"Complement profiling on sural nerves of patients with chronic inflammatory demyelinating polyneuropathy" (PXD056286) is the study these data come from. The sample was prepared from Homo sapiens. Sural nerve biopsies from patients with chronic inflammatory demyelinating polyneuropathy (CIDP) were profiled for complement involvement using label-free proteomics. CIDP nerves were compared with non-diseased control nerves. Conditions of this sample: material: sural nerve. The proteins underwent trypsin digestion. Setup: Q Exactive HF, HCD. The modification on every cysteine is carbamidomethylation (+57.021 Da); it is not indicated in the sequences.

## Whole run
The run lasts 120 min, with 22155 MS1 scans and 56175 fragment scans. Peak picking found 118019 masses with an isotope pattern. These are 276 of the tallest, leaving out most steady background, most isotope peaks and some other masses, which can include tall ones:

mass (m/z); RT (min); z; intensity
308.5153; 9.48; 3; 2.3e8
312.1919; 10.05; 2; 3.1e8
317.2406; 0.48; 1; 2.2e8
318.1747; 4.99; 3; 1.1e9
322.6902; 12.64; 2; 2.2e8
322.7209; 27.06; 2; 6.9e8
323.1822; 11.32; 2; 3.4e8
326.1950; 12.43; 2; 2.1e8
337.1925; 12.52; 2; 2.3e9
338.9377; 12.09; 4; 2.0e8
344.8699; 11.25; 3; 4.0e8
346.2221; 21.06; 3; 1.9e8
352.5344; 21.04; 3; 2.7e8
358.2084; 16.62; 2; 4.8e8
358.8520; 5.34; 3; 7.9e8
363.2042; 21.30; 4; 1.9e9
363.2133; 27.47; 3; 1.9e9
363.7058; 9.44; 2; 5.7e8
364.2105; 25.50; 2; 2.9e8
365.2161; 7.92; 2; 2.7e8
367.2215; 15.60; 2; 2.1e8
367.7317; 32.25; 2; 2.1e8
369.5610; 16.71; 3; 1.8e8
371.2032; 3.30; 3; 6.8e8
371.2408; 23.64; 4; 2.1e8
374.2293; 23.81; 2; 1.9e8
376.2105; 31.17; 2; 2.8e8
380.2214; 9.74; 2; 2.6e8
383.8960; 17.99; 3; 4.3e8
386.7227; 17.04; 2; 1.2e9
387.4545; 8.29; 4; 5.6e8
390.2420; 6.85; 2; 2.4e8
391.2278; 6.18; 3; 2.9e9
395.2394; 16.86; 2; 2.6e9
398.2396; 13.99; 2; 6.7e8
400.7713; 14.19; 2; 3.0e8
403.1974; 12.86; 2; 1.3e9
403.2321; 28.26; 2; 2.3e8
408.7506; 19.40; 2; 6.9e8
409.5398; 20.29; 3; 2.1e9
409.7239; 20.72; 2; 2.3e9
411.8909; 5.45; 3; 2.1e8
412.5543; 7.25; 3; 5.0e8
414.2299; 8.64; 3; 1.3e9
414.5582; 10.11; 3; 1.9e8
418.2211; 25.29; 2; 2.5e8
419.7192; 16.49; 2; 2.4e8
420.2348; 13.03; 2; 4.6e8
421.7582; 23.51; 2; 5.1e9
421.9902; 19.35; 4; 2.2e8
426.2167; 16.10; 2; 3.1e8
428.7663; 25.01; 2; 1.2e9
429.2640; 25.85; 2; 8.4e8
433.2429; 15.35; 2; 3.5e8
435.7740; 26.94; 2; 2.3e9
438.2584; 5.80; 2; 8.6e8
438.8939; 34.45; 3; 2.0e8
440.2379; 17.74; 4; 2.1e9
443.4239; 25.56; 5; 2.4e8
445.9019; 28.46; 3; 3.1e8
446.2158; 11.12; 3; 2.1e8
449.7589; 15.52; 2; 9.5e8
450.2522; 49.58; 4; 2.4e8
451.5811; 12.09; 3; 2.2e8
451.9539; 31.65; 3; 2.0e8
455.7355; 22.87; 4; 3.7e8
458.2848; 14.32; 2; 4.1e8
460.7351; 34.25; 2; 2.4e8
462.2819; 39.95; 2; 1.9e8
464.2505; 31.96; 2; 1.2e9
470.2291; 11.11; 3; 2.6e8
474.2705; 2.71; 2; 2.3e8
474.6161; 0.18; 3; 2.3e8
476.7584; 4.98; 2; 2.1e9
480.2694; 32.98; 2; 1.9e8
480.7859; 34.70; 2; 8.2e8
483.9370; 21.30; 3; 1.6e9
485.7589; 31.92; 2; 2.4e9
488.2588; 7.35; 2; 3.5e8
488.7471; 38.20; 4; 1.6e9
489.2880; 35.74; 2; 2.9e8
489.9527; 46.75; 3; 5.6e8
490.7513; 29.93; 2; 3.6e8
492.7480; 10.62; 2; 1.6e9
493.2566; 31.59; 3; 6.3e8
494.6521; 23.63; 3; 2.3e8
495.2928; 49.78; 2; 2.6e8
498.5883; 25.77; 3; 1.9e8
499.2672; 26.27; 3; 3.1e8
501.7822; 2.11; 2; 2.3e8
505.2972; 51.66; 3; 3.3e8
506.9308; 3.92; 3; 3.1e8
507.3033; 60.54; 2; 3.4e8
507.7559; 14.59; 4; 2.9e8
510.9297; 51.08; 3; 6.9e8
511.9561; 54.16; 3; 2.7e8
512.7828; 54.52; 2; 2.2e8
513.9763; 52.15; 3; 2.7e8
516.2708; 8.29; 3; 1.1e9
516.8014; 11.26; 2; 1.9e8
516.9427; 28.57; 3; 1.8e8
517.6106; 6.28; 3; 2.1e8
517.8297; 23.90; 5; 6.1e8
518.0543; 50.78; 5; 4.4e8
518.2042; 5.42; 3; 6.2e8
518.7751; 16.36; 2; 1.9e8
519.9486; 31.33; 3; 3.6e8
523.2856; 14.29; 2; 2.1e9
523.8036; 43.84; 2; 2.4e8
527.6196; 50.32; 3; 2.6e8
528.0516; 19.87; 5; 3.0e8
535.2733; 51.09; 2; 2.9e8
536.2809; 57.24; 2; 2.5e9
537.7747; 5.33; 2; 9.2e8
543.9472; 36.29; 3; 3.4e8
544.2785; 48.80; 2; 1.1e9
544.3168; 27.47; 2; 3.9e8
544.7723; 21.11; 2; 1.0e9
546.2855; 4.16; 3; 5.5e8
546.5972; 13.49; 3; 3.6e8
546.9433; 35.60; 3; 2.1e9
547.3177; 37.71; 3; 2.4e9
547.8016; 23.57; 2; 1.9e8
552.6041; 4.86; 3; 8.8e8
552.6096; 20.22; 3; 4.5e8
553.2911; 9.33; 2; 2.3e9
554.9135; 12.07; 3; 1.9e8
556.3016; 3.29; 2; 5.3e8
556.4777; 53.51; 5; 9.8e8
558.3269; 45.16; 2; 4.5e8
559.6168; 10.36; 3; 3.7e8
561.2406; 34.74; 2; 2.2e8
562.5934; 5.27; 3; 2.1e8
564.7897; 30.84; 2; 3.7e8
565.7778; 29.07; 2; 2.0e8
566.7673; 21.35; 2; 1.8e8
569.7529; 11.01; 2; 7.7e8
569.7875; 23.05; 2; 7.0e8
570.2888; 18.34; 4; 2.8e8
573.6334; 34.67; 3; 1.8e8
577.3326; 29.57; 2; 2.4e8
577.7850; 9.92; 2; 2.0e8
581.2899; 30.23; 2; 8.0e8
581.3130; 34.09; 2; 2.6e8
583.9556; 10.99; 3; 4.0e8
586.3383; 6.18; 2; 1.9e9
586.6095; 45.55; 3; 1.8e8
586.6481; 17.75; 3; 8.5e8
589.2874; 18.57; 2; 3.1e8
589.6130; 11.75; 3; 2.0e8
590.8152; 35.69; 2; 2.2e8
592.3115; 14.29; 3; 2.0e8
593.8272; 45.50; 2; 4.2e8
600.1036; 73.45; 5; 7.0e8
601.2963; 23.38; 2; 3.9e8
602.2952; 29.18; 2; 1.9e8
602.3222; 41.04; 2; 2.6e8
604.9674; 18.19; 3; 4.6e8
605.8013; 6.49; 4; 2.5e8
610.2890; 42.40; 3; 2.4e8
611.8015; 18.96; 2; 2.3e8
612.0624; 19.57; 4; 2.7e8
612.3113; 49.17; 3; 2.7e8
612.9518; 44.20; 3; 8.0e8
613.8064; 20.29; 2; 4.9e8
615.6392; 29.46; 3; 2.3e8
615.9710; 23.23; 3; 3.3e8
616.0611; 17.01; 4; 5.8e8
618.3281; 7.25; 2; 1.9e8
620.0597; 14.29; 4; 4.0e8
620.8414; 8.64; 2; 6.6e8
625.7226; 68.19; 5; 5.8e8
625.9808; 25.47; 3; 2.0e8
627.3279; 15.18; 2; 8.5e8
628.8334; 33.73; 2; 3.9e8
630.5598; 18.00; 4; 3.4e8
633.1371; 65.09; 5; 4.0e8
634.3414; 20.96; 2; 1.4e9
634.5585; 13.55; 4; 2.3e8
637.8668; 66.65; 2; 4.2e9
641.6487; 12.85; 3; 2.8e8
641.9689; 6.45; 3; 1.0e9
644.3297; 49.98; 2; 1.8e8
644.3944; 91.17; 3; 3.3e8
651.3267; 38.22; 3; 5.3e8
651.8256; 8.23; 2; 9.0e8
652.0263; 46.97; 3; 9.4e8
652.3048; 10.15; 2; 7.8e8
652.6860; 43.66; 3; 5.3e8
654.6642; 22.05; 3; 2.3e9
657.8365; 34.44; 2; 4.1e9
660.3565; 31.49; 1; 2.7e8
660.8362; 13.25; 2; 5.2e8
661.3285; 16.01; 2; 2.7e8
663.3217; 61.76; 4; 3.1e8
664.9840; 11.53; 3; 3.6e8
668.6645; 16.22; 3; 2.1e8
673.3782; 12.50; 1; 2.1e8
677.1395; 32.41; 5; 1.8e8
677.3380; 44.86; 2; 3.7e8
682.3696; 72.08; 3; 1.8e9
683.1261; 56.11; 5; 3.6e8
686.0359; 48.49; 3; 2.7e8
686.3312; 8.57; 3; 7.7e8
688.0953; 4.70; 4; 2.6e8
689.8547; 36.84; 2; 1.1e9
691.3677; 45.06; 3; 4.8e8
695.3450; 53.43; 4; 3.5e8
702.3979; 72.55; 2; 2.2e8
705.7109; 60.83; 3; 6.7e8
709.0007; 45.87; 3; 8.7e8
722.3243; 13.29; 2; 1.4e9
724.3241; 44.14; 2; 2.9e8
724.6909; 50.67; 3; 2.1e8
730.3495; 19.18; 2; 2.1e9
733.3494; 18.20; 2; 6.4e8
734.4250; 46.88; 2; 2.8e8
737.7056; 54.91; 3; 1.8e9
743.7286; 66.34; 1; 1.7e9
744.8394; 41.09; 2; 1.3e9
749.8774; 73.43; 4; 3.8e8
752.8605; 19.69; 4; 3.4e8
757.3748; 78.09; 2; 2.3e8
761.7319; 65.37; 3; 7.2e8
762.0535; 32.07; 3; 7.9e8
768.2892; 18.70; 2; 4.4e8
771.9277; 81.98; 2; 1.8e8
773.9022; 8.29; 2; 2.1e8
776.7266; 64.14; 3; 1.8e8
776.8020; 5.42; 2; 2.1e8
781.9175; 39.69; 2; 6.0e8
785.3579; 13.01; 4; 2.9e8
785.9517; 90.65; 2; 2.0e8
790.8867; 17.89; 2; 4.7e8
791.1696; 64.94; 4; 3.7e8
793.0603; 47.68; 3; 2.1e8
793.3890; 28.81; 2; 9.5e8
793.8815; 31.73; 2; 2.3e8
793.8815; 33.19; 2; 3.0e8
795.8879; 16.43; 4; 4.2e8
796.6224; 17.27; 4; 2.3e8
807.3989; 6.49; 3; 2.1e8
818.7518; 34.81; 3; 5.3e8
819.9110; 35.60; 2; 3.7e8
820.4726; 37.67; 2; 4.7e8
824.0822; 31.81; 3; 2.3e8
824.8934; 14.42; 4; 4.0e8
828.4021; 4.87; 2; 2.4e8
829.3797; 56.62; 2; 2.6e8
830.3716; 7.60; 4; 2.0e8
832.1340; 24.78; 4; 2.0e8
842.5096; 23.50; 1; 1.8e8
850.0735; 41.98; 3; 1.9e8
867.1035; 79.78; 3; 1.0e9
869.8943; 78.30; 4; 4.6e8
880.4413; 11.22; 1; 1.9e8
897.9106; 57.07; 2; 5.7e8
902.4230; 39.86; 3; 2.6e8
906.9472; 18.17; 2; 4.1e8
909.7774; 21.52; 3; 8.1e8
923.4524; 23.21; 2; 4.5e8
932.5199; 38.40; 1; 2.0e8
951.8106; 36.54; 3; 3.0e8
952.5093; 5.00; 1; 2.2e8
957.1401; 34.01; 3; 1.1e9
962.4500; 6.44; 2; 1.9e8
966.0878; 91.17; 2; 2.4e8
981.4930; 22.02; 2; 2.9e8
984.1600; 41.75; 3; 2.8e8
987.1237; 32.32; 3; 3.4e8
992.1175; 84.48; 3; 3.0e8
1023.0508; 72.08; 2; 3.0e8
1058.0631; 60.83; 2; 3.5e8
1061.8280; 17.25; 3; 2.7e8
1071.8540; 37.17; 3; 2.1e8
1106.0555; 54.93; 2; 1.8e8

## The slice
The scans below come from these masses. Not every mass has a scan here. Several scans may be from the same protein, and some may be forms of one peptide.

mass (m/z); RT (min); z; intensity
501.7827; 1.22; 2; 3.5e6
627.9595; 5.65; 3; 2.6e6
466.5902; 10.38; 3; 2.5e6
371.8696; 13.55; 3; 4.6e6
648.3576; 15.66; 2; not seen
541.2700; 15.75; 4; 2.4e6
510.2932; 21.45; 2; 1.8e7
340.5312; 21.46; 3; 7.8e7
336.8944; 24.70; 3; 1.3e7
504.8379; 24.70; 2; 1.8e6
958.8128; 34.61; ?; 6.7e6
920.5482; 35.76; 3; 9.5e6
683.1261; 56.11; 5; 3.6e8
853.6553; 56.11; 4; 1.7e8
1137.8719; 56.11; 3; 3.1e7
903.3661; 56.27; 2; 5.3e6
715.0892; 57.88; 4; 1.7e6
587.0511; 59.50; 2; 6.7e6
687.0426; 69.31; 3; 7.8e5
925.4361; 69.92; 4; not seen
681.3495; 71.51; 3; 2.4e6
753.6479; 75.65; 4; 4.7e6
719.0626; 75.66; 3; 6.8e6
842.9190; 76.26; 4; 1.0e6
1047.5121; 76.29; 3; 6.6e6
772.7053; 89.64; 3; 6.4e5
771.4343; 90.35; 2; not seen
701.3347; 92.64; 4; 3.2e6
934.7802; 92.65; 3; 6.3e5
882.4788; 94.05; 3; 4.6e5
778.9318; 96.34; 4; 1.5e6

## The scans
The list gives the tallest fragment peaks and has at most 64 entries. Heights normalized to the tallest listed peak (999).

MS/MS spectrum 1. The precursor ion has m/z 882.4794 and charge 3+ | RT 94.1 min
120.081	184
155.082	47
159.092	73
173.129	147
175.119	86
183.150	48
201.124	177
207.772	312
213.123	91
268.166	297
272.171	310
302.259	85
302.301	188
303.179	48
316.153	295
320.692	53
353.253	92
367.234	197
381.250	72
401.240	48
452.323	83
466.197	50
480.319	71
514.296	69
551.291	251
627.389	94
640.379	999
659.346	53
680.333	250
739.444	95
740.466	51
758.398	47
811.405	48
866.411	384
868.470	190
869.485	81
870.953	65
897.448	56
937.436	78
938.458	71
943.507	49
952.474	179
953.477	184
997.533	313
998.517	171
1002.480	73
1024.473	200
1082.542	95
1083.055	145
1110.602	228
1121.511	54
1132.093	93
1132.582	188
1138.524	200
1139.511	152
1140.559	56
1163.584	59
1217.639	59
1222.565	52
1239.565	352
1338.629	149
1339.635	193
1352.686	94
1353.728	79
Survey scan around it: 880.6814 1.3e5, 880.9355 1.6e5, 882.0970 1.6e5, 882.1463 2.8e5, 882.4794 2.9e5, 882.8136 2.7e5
Top candidate: LPGLVFLYMEKNQLEEVPSALPR picked at isotope +2
Probability correct: 0.95
Peak assignments: imm. F 120.081, y1 175.119, a2 183.150, b3 268.166, y2 272.171, y6^2 320.692, a4 353.253, PGLV internal 367.234, b4 381.250, a5 452.323, b5 480.319, b6 627.389, y6 640.379, y7 739.444, b7 740.466, b13-H2O^2 758.398, y15^2 870.953, y16^2 952.474, y9 997.533, y18^2 1082.542, y10 1110.602, y19^2 1132.093

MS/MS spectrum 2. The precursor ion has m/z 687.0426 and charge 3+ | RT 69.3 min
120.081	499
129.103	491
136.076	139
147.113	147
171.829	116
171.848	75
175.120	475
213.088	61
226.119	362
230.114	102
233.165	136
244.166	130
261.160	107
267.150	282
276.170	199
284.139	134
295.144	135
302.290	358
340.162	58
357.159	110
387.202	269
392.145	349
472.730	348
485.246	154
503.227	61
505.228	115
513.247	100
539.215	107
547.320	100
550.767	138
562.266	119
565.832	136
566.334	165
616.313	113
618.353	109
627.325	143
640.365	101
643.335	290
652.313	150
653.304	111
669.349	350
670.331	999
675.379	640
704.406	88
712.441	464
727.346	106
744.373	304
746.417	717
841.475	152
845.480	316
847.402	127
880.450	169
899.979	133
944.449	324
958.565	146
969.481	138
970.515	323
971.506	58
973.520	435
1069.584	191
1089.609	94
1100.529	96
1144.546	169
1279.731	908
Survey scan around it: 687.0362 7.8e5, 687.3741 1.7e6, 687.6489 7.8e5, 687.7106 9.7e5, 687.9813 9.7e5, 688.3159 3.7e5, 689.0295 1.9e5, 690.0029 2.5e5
Top candidate: not identified

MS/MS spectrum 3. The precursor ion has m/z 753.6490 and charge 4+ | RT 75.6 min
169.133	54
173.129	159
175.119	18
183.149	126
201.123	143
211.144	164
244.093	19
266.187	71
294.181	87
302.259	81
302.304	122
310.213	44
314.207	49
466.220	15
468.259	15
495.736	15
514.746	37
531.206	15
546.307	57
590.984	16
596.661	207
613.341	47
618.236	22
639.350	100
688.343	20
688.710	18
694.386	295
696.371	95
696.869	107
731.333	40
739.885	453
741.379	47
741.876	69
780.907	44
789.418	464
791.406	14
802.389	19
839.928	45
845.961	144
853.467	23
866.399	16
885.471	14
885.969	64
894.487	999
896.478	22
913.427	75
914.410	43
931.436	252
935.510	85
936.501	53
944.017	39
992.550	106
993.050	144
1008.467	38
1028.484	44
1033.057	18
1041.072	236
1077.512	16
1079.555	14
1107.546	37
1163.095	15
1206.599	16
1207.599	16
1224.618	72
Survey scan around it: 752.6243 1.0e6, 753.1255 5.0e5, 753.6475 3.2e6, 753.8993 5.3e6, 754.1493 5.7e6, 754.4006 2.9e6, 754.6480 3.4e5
Top candidate: SLLSSAENEPPVPLVSNWRPPQPINNR
Probability correct: 0.99
Peak assignments: a2 173.129, y1 175.119, PL-CO internal 183.149, b2 201.123, PL internal 211.144, EN internal 244.093, PPV internal 294.181, VPL internal 310.213, b3 314.207, y8^2 468.259, y9^2 546.307, y15^3 596.661, y5 613.341, y10^2 639.350, b7 688.343, y18^3 694.386, y11^2 696.371, y11^2 iso1 696.869, y12^2 739.885, y13-NH3^2 780.907, y13^2 789.418, b8 802.389, y14^2 845.961, y15-H2O^2 885.471, y15-NH3^2 885.969, y15^2 894.487, b9-H2O 913.427, b9-NH3 914.410, b9 931.436, y8 935.510, y16^2 944.017, y17^2 992.550, y17^2 iso1 993.050, b10 1028.484, y18^2 1041.072, b11-H2O 1107.546, b12-H2O 1206.599, b12-NH3 1207.599, b12 1224.618

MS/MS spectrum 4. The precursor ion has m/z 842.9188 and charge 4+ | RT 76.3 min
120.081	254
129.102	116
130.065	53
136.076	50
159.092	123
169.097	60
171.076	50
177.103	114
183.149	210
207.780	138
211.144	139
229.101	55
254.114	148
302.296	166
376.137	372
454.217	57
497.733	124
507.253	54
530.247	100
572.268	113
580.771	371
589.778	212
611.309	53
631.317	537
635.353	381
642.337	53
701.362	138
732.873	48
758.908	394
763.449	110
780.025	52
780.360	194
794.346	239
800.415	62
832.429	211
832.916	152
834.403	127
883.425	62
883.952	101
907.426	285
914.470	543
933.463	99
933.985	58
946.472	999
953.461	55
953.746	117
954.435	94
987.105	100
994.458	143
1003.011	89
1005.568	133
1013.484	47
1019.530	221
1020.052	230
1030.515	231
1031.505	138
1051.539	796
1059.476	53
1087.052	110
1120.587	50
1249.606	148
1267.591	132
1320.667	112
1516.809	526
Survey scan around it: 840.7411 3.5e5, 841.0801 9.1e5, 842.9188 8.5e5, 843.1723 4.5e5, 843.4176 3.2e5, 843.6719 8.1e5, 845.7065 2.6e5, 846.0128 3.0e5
Top candidate: NDKSYWLSTTAPLPMM(ox)PVAEDEIKPYISR
Probability correct: 0.85
Runners-up: NDKSYWLSTTAPLPM(ox)MPVAEDEIKPYISR [0.15]
Peak assignments (first sequence): imm. Y 136.076, imm. W 159.092, AP internal 169.097, b3-NH3^2 171.076, PL-CO internal 183.149, PL internal 211.144, PM internal 229.101, PMM(ox) internal 376.137, b7^2 454.217, b8^2 497.733, b10-H2O^2 589.778, y16^3 631.317, y5 635.353, y18^3 701.362, y13^2 758.908, y6 763.449, b6 794.346, y14^2 832.429, b7 907.426, y16-CH4SO^2 914.470, y16^2 946.472, b8 994.458, y17^2 1003.011, y8 1005.568, y18^2 1051.539, y19^2 1087.052, y9 1120.587, b11-H2O 1249.606, b11 1267.591, y11 1320.667, y13 1516.809

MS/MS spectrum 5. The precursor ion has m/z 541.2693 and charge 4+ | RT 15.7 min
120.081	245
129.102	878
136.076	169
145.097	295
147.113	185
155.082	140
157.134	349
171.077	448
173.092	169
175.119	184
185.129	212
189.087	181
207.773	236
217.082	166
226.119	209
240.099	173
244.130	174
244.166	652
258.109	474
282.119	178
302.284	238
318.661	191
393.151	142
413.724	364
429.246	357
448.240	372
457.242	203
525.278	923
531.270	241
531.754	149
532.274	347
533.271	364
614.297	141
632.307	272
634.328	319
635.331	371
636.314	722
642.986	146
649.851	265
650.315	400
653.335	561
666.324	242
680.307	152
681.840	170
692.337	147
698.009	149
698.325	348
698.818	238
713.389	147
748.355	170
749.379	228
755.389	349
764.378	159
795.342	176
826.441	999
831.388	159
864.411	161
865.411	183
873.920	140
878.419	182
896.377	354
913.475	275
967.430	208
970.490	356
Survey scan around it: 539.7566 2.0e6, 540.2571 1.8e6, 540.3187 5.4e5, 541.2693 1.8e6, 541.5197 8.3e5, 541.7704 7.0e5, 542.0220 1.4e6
Top candidate: ATDKSFVEKLCTEQGSHPK
Probability correct: 0.99
Peak assignments: imm. F 120.081, y1-H2O 129.102, a2 145.097, y1 147.113, b2-H2O 155.082, b2 173.092, y4-NH3^2 226.119, y2 244.166, GSH internal 282.119, y6-NH3^2 318.661, y5 525.278, b6-H2O 632.307, y6-H2O 635.331, y6-NH3 636.314, b6 650.315, y6 653.335, b12-H2O^2 681.840, b7 749.379, y8-H2O 865.411, y15^2 873.920, b8 878.419

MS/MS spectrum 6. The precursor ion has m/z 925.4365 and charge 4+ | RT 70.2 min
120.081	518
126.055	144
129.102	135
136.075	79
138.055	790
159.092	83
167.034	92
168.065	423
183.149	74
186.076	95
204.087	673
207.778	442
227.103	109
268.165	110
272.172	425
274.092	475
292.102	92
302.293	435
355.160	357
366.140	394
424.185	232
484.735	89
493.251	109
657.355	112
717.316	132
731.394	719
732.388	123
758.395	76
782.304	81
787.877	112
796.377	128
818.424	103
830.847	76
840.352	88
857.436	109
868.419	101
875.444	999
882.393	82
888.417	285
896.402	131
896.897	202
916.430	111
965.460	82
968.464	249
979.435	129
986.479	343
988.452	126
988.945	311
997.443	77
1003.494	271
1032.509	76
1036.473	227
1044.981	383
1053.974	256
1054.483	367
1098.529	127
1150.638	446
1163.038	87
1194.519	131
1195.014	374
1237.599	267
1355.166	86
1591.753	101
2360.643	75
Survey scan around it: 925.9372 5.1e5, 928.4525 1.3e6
Top candidate: GTCHYYANKYSFWLTTIPEQSFQGSPSADTLK picked at isotope +1
Probability correct: 0.80
Runners-up: GTCHYYAN(deam)KYSFWLTTIPEQSFQGSPSADTLK [0.10]
Peak assignments (first sequence): imm. F 120.081, y1-H2O 129.102, imm. Y 136.075, imm. W 159.092, PEQ internal 355.160, y10-H2O^2 493.251, PEQSFQ internal 717.316, y7 731.394, b6 782.304, y15-NH3^2 787.877, y15^2 796.377, y8 818.424, b13-H2O^2 830.847, y9-H2O 857.436, y9 875.444, b14^2 896.402, b14^2 iso1 896.897, y10-NH3 986.479, b16-H2O^2 988.452, b16-NH3^2 988.945, b16^2 997.443, y10 1003.494, b17-H2O^2 1044.981, b17^2 1053.974, b17^2 iso1 1054.483, y12 1237.599, y15 1591.753

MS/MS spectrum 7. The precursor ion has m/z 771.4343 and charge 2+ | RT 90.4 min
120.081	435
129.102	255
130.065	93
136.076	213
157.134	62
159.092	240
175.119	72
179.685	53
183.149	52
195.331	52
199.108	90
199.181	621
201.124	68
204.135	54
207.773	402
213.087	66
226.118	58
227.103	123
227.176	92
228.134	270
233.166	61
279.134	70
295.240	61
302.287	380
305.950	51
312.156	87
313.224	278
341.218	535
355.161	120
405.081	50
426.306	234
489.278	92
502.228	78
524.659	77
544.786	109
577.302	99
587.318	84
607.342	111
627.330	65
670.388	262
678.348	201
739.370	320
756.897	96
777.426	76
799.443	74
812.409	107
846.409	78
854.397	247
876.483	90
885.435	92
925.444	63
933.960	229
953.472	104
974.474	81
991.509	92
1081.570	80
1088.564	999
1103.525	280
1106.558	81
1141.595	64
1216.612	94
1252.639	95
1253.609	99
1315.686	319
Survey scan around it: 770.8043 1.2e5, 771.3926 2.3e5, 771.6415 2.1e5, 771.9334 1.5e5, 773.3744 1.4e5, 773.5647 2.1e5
Top candidate: LIGGLPDVVTIMEGK
Probability correct: 0.99
Peak assignments: y1-H2O 129.102, a2 199.181, y2 204.135, b2 227.176, IGG internal 228.134, PDV internal 312.156, a4 313.224, b4 341.218, y10^2 544.786, y5 577.302, y6 678.348, y7 777.426, y8 876.483, y9-NH3 974.474, y9 991.509, y10 1088.564, y13 1315.686
Probably mixed in: FLVHDSFWALPEQFLGNKVDSYGGSLR, 4+, precursor 771.39. Ions: y1 175.119, y5 489.278, y7 739.370, b7 846.409, y8 854.397, y9 953.472, b9 1103.525, b10 1216.612

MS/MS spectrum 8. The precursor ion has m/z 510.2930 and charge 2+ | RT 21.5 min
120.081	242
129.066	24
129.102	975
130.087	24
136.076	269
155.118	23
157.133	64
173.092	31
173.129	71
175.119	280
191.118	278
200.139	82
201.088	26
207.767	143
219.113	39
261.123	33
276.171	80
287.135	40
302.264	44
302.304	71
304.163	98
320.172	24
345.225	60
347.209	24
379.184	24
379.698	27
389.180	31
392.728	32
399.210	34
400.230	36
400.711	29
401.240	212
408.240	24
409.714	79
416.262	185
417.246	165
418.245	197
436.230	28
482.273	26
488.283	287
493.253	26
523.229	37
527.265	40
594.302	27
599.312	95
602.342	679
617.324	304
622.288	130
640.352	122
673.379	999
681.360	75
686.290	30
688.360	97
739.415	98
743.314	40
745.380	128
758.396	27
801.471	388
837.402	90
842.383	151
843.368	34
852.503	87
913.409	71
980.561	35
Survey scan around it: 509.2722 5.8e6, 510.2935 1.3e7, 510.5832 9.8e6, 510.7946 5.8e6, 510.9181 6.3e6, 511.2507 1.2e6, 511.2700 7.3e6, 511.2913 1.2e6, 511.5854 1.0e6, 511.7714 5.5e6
Top candidate: AFKAWAVAR
Probability correct: 0.99
Peak assignments: imm. F 120.081, y1 175.119, a2 191.118, KA internal 200.139, b2 219.113, FK internal 276.171, y3 345.225, b3 347.209, y7-NH3^2 392.728, y7^2 401.240, y4 416.262, b4 418.245, y5 602.342, y6 673.379, y7 801.471

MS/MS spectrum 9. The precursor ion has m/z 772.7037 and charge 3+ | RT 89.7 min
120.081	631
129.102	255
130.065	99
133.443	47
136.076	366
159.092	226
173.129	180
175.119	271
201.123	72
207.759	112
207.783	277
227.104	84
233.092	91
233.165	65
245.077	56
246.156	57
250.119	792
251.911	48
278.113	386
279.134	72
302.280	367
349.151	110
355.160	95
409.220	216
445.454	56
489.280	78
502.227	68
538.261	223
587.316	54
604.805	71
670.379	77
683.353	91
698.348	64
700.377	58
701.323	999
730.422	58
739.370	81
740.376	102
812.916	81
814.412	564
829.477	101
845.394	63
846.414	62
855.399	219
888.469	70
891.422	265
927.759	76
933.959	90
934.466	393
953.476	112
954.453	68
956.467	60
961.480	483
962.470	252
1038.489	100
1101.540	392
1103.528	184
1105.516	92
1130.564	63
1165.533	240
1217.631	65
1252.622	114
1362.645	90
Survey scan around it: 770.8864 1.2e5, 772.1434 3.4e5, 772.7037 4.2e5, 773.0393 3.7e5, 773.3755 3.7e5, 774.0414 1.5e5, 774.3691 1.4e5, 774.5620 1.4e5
Top candidate: NYAEAKDVFLGM(ox)FLYEYAR
Probability correct: 0.99
Peak assignments: imm. F 120.081, imm. Y 136.076, y1 175.119, y2 246.156, a2 250.119, b2 278.113, b3 349.151, y3 409.220, y4 538.261, b11^2 604.805, y5 701.323, y6 814.412, b8 891.422, b16^2 954.453, y7 961.480, b9 1038.489, y18^2 1101.540, y9 1165.533
Probably mixed in: FLVHDSFWALPEQFLGNKVDSYGGSLR, 4+, precursor 771.39. Ions: y5 489.280, y7 739.370, b7 846.414, y9 953.476, b9 1103.528, y12 1252.622

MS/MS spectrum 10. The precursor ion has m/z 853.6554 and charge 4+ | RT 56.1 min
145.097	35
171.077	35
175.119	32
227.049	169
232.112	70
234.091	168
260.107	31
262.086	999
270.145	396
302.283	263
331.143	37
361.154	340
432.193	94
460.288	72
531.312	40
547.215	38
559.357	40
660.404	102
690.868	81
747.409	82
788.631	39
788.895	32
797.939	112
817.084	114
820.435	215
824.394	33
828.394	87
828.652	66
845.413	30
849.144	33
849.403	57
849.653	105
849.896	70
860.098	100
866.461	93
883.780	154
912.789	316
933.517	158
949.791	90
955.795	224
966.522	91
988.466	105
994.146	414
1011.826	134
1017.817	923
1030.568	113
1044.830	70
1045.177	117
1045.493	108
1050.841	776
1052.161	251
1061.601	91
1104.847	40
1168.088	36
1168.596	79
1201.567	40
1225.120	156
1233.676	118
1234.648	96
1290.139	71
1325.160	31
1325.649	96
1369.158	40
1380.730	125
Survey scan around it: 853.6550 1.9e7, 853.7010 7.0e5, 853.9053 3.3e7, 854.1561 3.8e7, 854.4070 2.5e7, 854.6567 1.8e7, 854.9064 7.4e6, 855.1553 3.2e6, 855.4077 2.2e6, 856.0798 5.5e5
Top candidate: TCVADESAENCDKSLHTLFGDKLCTVATLR
Probability correct: 0.99
Peak assignments: y1 175.119, CV-CO internal 232.112, a2 234.091, CV internal 260.107, b2 262.086, CVA internal 331.143, b3 361.154, b4 432.193, y4 460.288, y9^2 531.312, b5 547.215, y5 559.357, y6 660.404, y12^2 690.868, y13^2 747.409, y14^2 797.939, y21^3 817.084, y7 820.435, y29^4 828.394, y29^4 iso1 828.652, precursor-H2O^4 849.144, precursor-NH3^4 849.403, precursor-NH3^4 iso1 849.653, precursor-NH3^4 iso2 849.896, y22^3 860.098, y15^2 866.461, y23^3 883.780, y24^3 912.789, y8 933.517, y25^3 955.795, y17^2 966.522, y26^3 994.146, y27^3 1017.817, y18^2 1030.568, y28^3 1050.841, y9 1061.601, y20^2 1168.088, y20^2 iso1 1168.596, y21^2 1225.120, y11 1233.676, y23^2 1325.160, y12 1380.730

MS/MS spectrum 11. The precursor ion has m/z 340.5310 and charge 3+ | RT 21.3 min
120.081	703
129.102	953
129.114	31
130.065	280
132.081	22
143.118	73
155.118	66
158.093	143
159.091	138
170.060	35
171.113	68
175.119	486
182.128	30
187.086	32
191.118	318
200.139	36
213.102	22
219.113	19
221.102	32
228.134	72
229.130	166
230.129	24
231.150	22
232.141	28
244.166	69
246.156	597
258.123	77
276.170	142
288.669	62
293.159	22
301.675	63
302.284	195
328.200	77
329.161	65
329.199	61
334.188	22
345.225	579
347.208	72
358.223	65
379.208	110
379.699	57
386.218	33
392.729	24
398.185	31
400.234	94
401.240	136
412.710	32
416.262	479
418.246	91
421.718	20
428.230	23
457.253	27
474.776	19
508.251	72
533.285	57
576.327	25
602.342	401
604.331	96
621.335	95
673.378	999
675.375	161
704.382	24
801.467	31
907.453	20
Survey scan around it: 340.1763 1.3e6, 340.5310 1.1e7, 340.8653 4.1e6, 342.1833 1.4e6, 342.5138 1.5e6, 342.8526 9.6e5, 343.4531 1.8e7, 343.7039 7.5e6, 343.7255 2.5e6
Same neutral mass as scan 8, in a different charge state and at about the same time. The peaks in common include that scan's b4, y1, y3, y4, y5, y6, y7 and y7^2.
Top candidate: AFKAWAVAR
Probability correct: 0.99
Peak assignments: imm. F 120.081, imm. R 129.114, AV-CO internal 143.118, y1-NH3 158.093, imm. W 159.091, AV internal 171.113, y1 175.119, a2 191.118, KA internal 200.139, b2 219.113, y2-NH3 229.130, AW-CO internal 230.129, y2 246.156, AW internal 258.123, FK internal 276.170, y5-NH3^2 293.159, y5^2 301.675, y3-NH3 328.200, AWA internal 329.161, b3-H2O 329.199, y3 345.225, b3 347.208, b7-NH3^2 379.208, KAW internal 386.218, y7-NH3^2 392.729, b4-H2O 400.234, y7^2 401.240, y4 416.262, b4 418.246, AWAV internal 428.230, KAWA internal 457.253, y8^2 474.776, FKAW internal 533.285, y5 602.342, y6 673.378, y7 801.467

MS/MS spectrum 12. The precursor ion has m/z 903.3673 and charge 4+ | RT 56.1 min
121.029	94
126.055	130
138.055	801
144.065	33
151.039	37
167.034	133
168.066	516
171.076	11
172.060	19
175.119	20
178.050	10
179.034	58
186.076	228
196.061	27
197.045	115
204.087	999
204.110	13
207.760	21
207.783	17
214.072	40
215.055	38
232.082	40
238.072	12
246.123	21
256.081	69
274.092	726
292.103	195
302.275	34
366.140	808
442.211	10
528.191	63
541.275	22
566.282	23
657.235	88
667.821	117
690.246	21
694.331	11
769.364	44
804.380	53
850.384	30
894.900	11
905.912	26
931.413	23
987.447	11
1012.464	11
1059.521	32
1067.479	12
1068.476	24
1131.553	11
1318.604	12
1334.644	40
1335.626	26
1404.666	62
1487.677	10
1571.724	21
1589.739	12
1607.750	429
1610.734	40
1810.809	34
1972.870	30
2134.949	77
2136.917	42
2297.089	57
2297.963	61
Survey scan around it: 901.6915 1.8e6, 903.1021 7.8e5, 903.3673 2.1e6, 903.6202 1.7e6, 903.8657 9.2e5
Top candidate: SWPAVGN(HexNAc4Hex5NeuAc2)CSSALR picked at isotope +1
Probability correct: 0.90
Peak assignments: oxonium HexNAc fragment 138.055, oxonium HexNAc fragment 144.065, oxonium HexNAc-2H2O 168.066, y1 175.119, oxonium HexNAc-H2O 186.076, oxonium HexNAc 204.087, a2 246.123, oxonium NeuAc-H2O 274.092, oxonium NeuAc 292.103, oxonium HexHexNAc 366.140, b4 442.211, oxonium Hex2HexNAc 528.191, b5 541.275, y11^2 566.282, oxonium HexHexNAcNeuAc 657.235, b7-H2O 694.331, Y1^2 804.380, Y2^2 905.912, y11 1131.553, Y0 1404.666, Y1 1607.750, Y2 1810.809, Y3 1972.870, Y4 2134.949

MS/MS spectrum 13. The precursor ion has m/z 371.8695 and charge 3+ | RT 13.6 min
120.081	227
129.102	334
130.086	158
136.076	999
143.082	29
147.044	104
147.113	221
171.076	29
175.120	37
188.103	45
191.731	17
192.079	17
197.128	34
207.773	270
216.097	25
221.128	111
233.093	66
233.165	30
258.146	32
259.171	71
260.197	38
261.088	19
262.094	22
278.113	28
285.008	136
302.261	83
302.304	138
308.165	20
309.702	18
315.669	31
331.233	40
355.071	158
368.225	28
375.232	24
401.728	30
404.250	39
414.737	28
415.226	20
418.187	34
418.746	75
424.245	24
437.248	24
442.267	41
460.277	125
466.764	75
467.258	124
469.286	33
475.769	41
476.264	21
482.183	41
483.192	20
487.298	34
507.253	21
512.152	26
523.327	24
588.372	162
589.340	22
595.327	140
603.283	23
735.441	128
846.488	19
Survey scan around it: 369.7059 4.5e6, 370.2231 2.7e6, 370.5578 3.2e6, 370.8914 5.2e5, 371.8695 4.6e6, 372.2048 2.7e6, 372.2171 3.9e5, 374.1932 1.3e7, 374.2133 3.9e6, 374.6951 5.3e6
Top candidate: YNTFKEALK
Probability correct: 0.99
Peak assignments: imm. F 120.081, y1-H2O 129.102, y1-NH3 130.086, imm. Y 136.076, y1 147.113, NT-CO internal 188.103, NT internal 216.097, KE internal 258.146, y2 260.197, b2-NH3 261.088, b2 278.113, y3 331.233, y6^2 368.225, y7^2 418.746, y4-H2O 442.267, y4 460.277, y8-H2O^2 466.764, y8-NH3^2 467.258, y8^2 475.769, y5 588.372, y6 735.441

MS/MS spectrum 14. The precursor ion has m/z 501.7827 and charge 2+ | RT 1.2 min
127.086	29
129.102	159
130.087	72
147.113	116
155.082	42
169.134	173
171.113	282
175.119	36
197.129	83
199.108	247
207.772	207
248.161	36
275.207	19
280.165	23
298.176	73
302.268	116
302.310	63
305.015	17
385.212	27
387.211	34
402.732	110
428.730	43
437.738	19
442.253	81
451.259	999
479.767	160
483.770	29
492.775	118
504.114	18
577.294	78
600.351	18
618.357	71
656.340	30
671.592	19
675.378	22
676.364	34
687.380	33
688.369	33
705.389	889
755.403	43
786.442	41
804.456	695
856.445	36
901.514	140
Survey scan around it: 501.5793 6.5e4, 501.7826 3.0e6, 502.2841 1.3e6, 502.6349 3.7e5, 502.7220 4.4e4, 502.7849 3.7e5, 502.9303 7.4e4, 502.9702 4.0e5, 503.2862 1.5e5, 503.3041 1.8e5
Top candidate: TPVSDRVTK
Probability correct: 0.99
Peak assignments: y1-H2O 129.102, y1-NH3 130.087, y1 147.113, PV-CO internal 169.134, a2 171.113, PV internal 197.129, b2 199.108, y2 248.161, b3-H2O 280.165, b3 298.176, b4 385.212, y7^2 402.732, b8^2 428.730, y8-H2O^2 442.253, y8^2 451.259, precursor-H2O^2 492.775, y5-H2O 600.351, y5 618.357, b6 656.340, y6-H2O 687.380, y6-NH3 688.369, y6 705.389, b7 755.403, y7-H2O 786.442, y7 804.456, b8 856.445, y8 901.514

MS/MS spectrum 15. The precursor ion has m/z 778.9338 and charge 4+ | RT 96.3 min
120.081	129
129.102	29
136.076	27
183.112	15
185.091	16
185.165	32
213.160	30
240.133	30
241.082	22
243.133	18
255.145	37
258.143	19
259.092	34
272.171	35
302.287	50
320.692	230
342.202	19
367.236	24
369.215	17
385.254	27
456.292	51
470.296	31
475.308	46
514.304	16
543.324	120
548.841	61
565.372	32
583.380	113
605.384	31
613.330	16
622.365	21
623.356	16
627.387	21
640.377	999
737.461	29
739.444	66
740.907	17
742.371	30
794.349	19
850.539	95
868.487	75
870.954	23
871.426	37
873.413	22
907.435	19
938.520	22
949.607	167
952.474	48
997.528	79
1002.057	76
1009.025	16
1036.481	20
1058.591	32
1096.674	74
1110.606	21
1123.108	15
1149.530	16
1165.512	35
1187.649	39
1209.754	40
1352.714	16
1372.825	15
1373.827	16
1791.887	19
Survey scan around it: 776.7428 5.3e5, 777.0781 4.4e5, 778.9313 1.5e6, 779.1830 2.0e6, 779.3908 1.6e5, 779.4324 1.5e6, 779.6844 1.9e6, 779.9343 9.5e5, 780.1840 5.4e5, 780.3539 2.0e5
Top candidate: VLEKLPGLVFLYMEKNQLEEVPSALPR
Probability correct: 0.99
Peak assignments: imm. F 120.081, imm. Y 136.076, PS internal 185.091, a2 185.165, b2 213.160, EK-H2O internal 240.133, EE-H2O internal 241.082, LE internal 243.133, y2-NH3 255.145, EK internal 258.143, EE internal 259.092, y2 272.171, y6^2 320.692, b3 342.202, PGLV internal 367.236, PSAL internal 369.215, y3 385.254, y4 456.292, b4 470.296, b9^2 475.308, PGLVF internal 514.304, y5 543.324, b10^2 548.841, b5-H2O 565.372, b5 583.380, b11^2 605.384, y6-H2O 622.365, y6-NH3 623.356, PGLVFL internal 627.387, y6 640.377, b7 737.461, y7 739.444, y13^2 740.907, b8 850.539, y8 868.487, y15^2 870.954, b9 949.607, y16^2 952.474, y9 997.528, b17^2 1002.057, y17^2 1009.025, b18^2 1058.591, b10 1096.674, y10 1110.606, b19^2 1123.108, b20^2 1187.649, b11 1209.754, y12 1352.714, b12 1372.825, b12 iso1 1373.827

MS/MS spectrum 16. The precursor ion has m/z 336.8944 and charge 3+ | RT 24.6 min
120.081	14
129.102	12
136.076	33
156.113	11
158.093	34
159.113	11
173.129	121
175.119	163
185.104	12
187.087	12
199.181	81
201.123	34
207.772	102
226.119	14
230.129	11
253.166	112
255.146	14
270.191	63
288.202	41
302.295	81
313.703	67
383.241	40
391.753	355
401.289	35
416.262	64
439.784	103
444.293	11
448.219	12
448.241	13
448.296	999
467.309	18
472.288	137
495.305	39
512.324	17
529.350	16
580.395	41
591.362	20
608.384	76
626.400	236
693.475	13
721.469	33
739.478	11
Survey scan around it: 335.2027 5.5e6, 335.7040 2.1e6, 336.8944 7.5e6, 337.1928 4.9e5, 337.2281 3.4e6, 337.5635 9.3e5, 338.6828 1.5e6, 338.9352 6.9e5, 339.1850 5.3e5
Top candidate: LLRPQILR
Probability correct: 0.99
Peak assignments: y1-NH3 158.093, y1 175.119, a2 199.181, PQ internal 226.119, y2-H2O 270.191, y2 288.202, y5^2 313.703, y6-NH3^2 383.241, y6^2 391.753, y3 401.289, y7-NH3^2 439.784, y7^2 448.296, LRPQ internal 495.305, y4-NH3 512.324, y4 529.350, a5 580.395, b5-NH3 591.362, b5 608.384, y5 626.400, a6 693.475, b6 721.469

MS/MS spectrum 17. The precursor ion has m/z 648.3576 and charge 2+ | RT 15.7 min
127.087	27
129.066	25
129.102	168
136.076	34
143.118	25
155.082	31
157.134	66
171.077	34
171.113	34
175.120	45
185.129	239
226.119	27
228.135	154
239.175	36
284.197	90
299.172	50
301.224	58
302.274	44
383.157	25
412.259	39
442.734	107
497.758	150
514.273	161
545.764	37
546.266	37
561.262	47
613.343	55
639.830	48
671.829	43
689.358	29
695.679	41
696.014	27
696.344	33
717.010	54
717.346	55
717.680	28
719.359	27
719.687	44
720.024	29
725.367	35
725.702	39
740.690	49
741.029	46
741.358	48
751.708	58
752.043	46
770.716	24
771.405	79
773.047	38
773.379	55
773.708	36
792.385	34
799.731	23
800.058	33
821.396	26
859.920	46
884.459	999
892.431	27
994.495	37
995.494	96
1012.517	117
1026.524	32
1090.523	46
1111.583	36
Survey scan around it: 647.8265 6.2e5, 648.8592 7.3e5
Top candidate: IAVQP(ox)GTVGPQGR
Probability correct: 0.90
Peak assignments: GP-CO internal 127.087, AV-CO internal 143.118, GP internal 155.082, a2 157.134, P(ox)G internal 171.077, AV internal 171.113, y1 175.120, b2 185.129, PQ internal 226.119, VQ internal 228.135, b3 284.197, AVQ internal 299.172, b4 412.259, y9^2 442.734, y10-H2O^2 497.758, y5 514.273, y6 613.343, y8 771.405, y9 884.459, y10-NH3 995.494, y10 1012.517, y11 1111.583

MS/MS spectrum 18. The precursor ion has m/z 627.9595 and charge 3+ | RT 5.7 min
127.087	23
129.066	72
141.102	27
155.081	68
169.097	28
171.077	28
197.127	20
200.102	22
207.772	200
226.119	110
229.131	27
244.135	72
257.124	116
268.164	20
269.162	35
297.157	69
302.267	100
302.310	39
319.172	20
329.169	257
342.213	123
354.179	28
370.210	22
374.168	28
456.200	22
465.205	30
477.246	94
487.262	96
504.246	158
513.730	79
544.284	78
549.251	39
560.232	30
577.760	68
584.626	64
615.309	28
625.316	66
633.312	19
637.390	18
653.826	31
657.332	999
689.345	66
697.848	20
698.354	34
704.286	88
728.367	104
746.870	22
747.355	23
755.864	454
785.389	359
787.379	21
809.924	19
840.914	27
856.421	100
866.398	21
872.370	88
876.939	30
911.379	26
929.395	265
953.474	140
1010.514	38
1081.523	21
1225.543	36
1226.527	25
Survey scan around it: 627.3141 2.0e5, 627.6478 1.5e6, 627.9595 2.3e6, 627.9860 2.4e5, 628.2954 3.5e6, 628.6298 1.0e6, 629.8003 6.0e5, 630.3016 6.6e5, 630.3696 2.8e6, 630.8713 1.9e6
Top candidate: unassigned

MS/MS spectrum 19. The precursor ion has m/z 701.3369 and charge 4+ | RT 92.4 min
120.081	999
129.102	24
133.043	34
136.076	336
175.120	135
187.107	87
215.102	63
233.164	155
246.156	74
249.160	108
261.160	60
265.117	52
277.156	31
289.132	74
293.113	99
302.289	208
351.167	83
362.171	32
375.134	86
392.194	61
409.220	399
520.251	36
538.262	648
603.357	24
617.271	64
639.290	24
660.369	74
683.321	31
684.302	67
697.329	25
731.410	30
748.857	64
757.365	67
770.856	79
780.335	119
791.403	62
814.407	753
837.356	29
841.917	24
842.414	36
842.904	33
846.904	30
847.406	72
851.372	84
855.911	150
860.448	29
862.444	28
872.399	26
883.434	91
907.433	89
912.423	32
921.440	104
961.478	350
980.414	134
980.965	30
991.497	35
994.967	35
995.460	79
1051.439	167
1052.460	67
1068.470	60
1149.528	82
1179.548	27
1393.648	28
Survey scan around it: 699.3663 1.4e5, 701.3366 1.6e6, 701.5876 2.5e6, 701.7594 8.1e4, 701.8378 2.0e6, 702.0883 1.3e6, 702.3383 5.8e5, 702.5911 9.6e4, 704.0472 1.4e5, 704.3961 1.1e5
Compared with scan 9, the neutral mass is about 486.23 Da heavier. Shared peaks include that scan's y1, y2, y3, y4, y6 and y7.
Top candidate: DVCKNYAEAKDVFLGMFLYEYAR
Probability correct: 0.99
Peak assignments: imm. F 120.081, imm. C(cam) 133.043, imm. Y 136.076, y1 175.120, a2 187.107, b2 215.102, FL-CO internal 233.164, y2 246.156, LY-CO internal 249.160, FL internal 261.160, YE-CO internal 265.117, LY internal 277.156, CK internal 289.132, YE internal 293.113, y5^2 351.167, DVF internal 362.171, b3 375.134, y3-NH3 392.194, y3 409.220, y4-H2O 520.251, y4 538.262, b5 617.271, y5-H2O 683.321, y5-NH3 684.302, b12^2 697.329, b13^2 770.856, b6 780.335, y6 814.407, b15-H2O^2 846.904, b15-NH3^2 847.406, b7 851.372, b15^2 855.911, b16-H2O^2 912.423, b16^2 921.440, y7 961.478, b8 980.414, b17^2 994.967, b17^2 iso1 995.460, b10 1179.548, b12 1393.648

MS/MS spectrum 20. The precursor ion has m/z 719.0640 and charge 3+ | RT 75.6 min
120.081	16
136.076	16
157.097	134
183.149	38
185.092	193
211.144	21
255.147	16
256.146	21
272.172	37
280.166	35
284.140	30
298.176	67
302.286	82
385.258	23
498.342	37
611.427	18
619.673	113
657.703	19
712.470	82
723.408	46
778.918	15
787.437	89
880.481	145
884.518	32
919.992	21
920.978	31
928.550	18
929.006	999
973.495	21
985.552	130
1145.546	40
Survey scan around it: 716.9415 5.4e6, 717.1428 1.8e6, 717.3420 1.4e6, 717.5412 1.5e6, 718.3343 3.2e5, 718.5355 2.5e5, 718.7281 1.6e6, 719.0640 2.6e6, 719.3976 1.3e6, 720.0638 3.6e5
Top candidate: SPLVMDVLNIQGVQRSLER picked at isotope +1
Probability correct: 0.60
Runners-up: other [0.40]
Peak assignments: a2 157.097, PL-CO internal 183.149, b2 185.092, PL internal 211.144, b3-H2O 280.166, b3 298.176, y16^3 619.673, y16-H2O^2 919.992, y16^2 929.006, y17^2 985.552

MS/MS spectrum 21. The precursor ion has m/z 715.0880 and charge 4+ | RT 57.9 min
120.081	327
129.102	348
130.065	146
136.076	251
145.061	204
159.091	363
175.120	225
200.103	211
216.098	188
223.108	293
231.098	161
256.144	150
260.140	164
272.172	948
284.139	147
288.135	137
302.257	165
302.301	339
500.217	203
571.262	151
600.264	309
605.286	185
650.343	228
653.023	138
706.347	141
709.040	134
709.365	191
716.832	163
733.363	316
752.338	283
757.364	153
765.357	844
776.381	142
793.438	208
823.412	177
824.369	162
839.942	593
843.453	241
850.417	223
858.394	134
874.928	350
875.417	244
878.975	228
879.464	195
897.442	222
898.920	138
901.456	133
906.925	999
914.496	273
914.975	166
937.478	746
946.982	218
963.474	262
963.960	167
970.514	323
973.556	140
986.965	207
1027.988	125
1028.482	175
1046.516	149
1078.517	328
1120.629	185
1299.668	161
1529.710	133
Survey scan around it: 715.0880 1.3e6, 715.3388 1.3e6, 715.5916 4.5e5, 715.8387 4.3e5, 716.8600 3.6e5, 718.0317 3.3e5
Top candidate: SGAQATWTELPWPHEKVDGALCM(ox)EK
Probability correct: 0.90
Peak assignments: y1-H2O 129.102, b2 145.061, imm. W 159.091, b3 216.098, y12^2 716.832, y13-CH4SO^2 733.363, y13^2 765.357, y7 824.369, y14^2 858.394, y15-CH4SO^2 874.928, y15^2 906.925, y16^2 963.474, y17^2 1027.988, y17^2 iso1 1028.482, y18-CH4SO^2 1046.516, y18^2 1078.517, y13 1529.710

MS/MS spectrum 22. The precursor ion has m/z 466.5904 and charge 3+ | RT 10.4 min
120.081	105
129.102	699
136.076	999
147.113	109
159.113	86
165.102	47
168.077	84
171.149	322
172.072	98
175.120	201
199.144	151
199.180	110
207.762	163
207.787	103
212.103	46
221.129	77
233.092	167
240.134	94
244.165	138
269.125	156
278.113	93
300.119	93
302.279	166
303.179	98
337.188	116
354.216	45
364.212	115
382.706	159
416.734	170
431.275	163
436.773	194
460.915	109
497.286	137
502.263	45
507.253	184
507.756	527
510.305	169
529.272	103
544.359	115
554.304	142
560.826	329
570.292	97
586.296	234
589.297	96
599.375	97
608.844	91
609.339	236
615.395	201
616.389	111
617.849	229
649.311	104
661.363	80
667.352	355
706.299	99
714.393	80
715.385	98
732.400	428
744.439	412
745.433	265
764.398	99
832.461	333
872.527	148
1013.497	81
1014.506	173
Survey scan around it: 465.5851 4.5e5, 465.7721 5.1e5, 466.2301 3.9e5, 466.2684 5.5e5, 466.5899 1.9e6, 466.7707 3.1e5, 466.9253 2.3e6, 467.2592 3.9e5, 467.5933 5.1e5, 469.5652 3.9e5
Compared with scan 13, the neutral mass is about 284.16 Da heavier. The peaks in common include that scan's b2. Moved by the same mass: scan 13's y1 to 431.275 (y3 here), y2 to 544.359 (y4 here), y3 to 615.395 (y5 here), y4 to 744.439 (y6 here), y5 to 872.527 (y7 here).
Top candidate: YNTFKEALKQR
Probability correct: 0.99
Peak assignments: imm. F 120.081, imm. Y 136.076, y1 175.120, b2 278.113, y2 303.179, y6-NH3^2 364.212, y3 431.275, y7^2 436.773, precursor-NH3^3 460.915, y8^2 510.305, y4 544.359, y9^2 560.826, y10-H2O^2 608.844, y10-NH3^2 609.339, y5 615.395, y10^2 617.849, y6 744.439, y7 872.527

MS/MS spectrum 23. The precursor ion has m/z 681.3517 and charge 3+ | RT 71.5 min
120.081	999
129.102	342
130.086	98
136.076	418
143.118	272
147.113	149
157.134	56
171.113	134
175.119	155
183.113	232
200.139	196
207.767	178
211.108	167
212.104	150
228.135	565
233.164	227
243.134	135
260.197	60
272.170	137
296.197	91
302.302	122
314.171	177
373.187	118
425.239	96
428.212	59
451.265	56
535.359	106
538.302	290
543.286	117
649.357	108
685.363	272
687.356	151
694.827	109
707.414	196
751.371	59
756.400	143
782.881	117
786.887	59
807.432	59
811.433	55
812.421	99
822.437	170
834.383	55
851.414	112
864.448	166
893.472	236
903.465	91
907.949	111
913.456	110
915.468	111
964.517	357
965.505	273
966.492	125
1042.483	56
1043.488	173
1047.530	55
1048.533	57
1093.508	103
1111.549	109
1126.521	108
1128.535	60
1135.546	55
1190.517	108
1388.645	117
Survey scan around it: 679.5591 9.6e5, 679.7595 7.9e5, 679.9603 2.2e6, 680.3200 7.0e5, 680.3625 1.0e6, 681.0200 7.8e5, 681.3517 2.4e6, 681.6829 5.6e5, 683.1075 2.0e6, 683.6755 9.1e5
Top candidate: LNLEAINYM(ox)AADGDFKIK
Probability correct: 0.90
Peak assignments: imm. F 120.081, y1-H2O 129.102, y1-NH3 130.086, imm. Y 136.076, y1 147.113, a2 200.139, b2-NH3 211.108, b2 228.135, LE internal 243.134, y2 260.197, LEA internal 314.171, NLEA internal 428.212, y4 535.359, y12^2 694.827, y6 707.414, y13^2 751.371, y14^2 786.887, y7 822.437, y15^2 851.414, y8 893.472, y16^2 907.949, y9 964.517, y10 1111.549, y12 1388.645

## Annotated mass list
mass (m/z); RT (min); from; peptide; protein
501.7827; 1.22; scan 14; TPVSDRVTK; ALB
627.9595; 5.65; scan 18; unknown; -
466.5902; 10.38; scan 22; YNTFKEALKQR; CA3
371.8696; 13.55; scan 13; YNTFKEALK; CA3
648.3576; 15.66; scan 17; IAVQP(ox)GTVGPQGR; COL4A2
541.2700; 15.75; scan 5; ATDKSFVEKLCTEQGSHPK; MYH11
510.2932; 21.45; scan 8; AFKAWAVAR; ALB
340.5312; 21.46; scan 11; AFKAWAVAR; ALB
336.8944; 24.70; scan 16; LLRPQILR; VWA1
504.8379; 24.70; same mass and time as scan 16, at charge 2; LLRPQILR; VWA1
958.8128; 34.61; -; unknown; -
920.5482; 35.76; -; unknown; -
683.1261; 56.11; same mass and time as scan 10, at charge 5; TCVADESAENCDKSLHTLFGDKLCTVATLR; ALB
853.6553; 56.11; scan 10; TCVADESAENCDKSLHTLFGDKLCTVATLR; ALB
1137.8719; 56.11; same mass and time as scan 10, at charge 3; TCVADESAENCDKSLHTLFGDKLCTVATLR; ALB
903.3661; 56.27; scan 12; SWPAVGN(HexNAc4Hex5NeuAc2)CSSALR picked at isotope +1; HPX
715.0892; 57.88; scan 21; SGAQATWTELPWPHEKVDGALCM(ox)EK; HPX
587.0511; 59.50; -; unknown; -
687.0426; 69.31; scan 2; unknown; -
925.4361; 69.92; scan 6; GTCHYYANKYSFWLTTIPEQSFQGSPSADTLK picked at isotope +1 (uncertain); COL4A2
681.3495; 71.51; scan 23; LNLEAINYM(ox)AADGDFKIK; LGALS1
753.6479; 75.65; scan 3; SLLSSAENEPPVPLVSNWRPPQPINNR; CA3
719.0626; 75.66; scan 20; SPLVMDVLNIQGVQRSLER picked at isotope +1 (uncertain); DYNC1H1, if the peptide is right
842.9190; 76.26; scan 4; NDKSYWLSTTAPLPMM(ox)PVAEDEIKPYISR (site uncertain); COL4A2
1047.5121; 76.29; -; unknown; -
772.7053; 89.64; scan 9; NYAEAKDVFLGM(ox)FLYEYAR; ALB
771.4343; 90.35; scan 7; LIGGLPDVVTIMEGK; MYOM2
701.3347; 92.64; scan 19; DVCKNYAEAKDVFLGMFLYEYAR; ALB
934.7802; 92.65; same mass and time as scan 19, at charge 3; DVCKNYAEAKDVFLGMFLYEYAR; ALB
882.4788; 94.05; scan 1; LPGLVFLYMEKNQLEEVPSALPR picked at isotope +2; PRELP
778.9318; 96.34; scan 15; VLEKLPGLVFLYMEKNQLEEVPSALPR; PRELP

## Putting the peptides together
- Scans 1 and 15: 2 peptides of Prolargin (PRELP, P51888). These scans cover residues 145-171 of its 382 residues.
- Scans 3, 13 and 22: 3 peptides of Carbonic anhydrase 3 (CA3, P07451). These scans cover residues 127-137 and 227-253 of its 260 residues.
- Scans 4, 6 and 17: 3 peptides of Collagen alpha-2(IV) chain (COL4A2, P08572). These scans cover residues 1397-1409, 1561-1589 and 1663-1694 of its 1712 residues.
- Scans 8, 9, 10, 11, 14 and 19: 5 peptides of Albumin (ALB, P02768). These scans cover residues 76-105, 234-242, 338-360 and 491-499 of its 609 residues.
- Scans 12 and 21: 2 peptides of Hemopexin (HPX, P02790). These scans cover residues 181-193 and 387-411 of its 462 residues.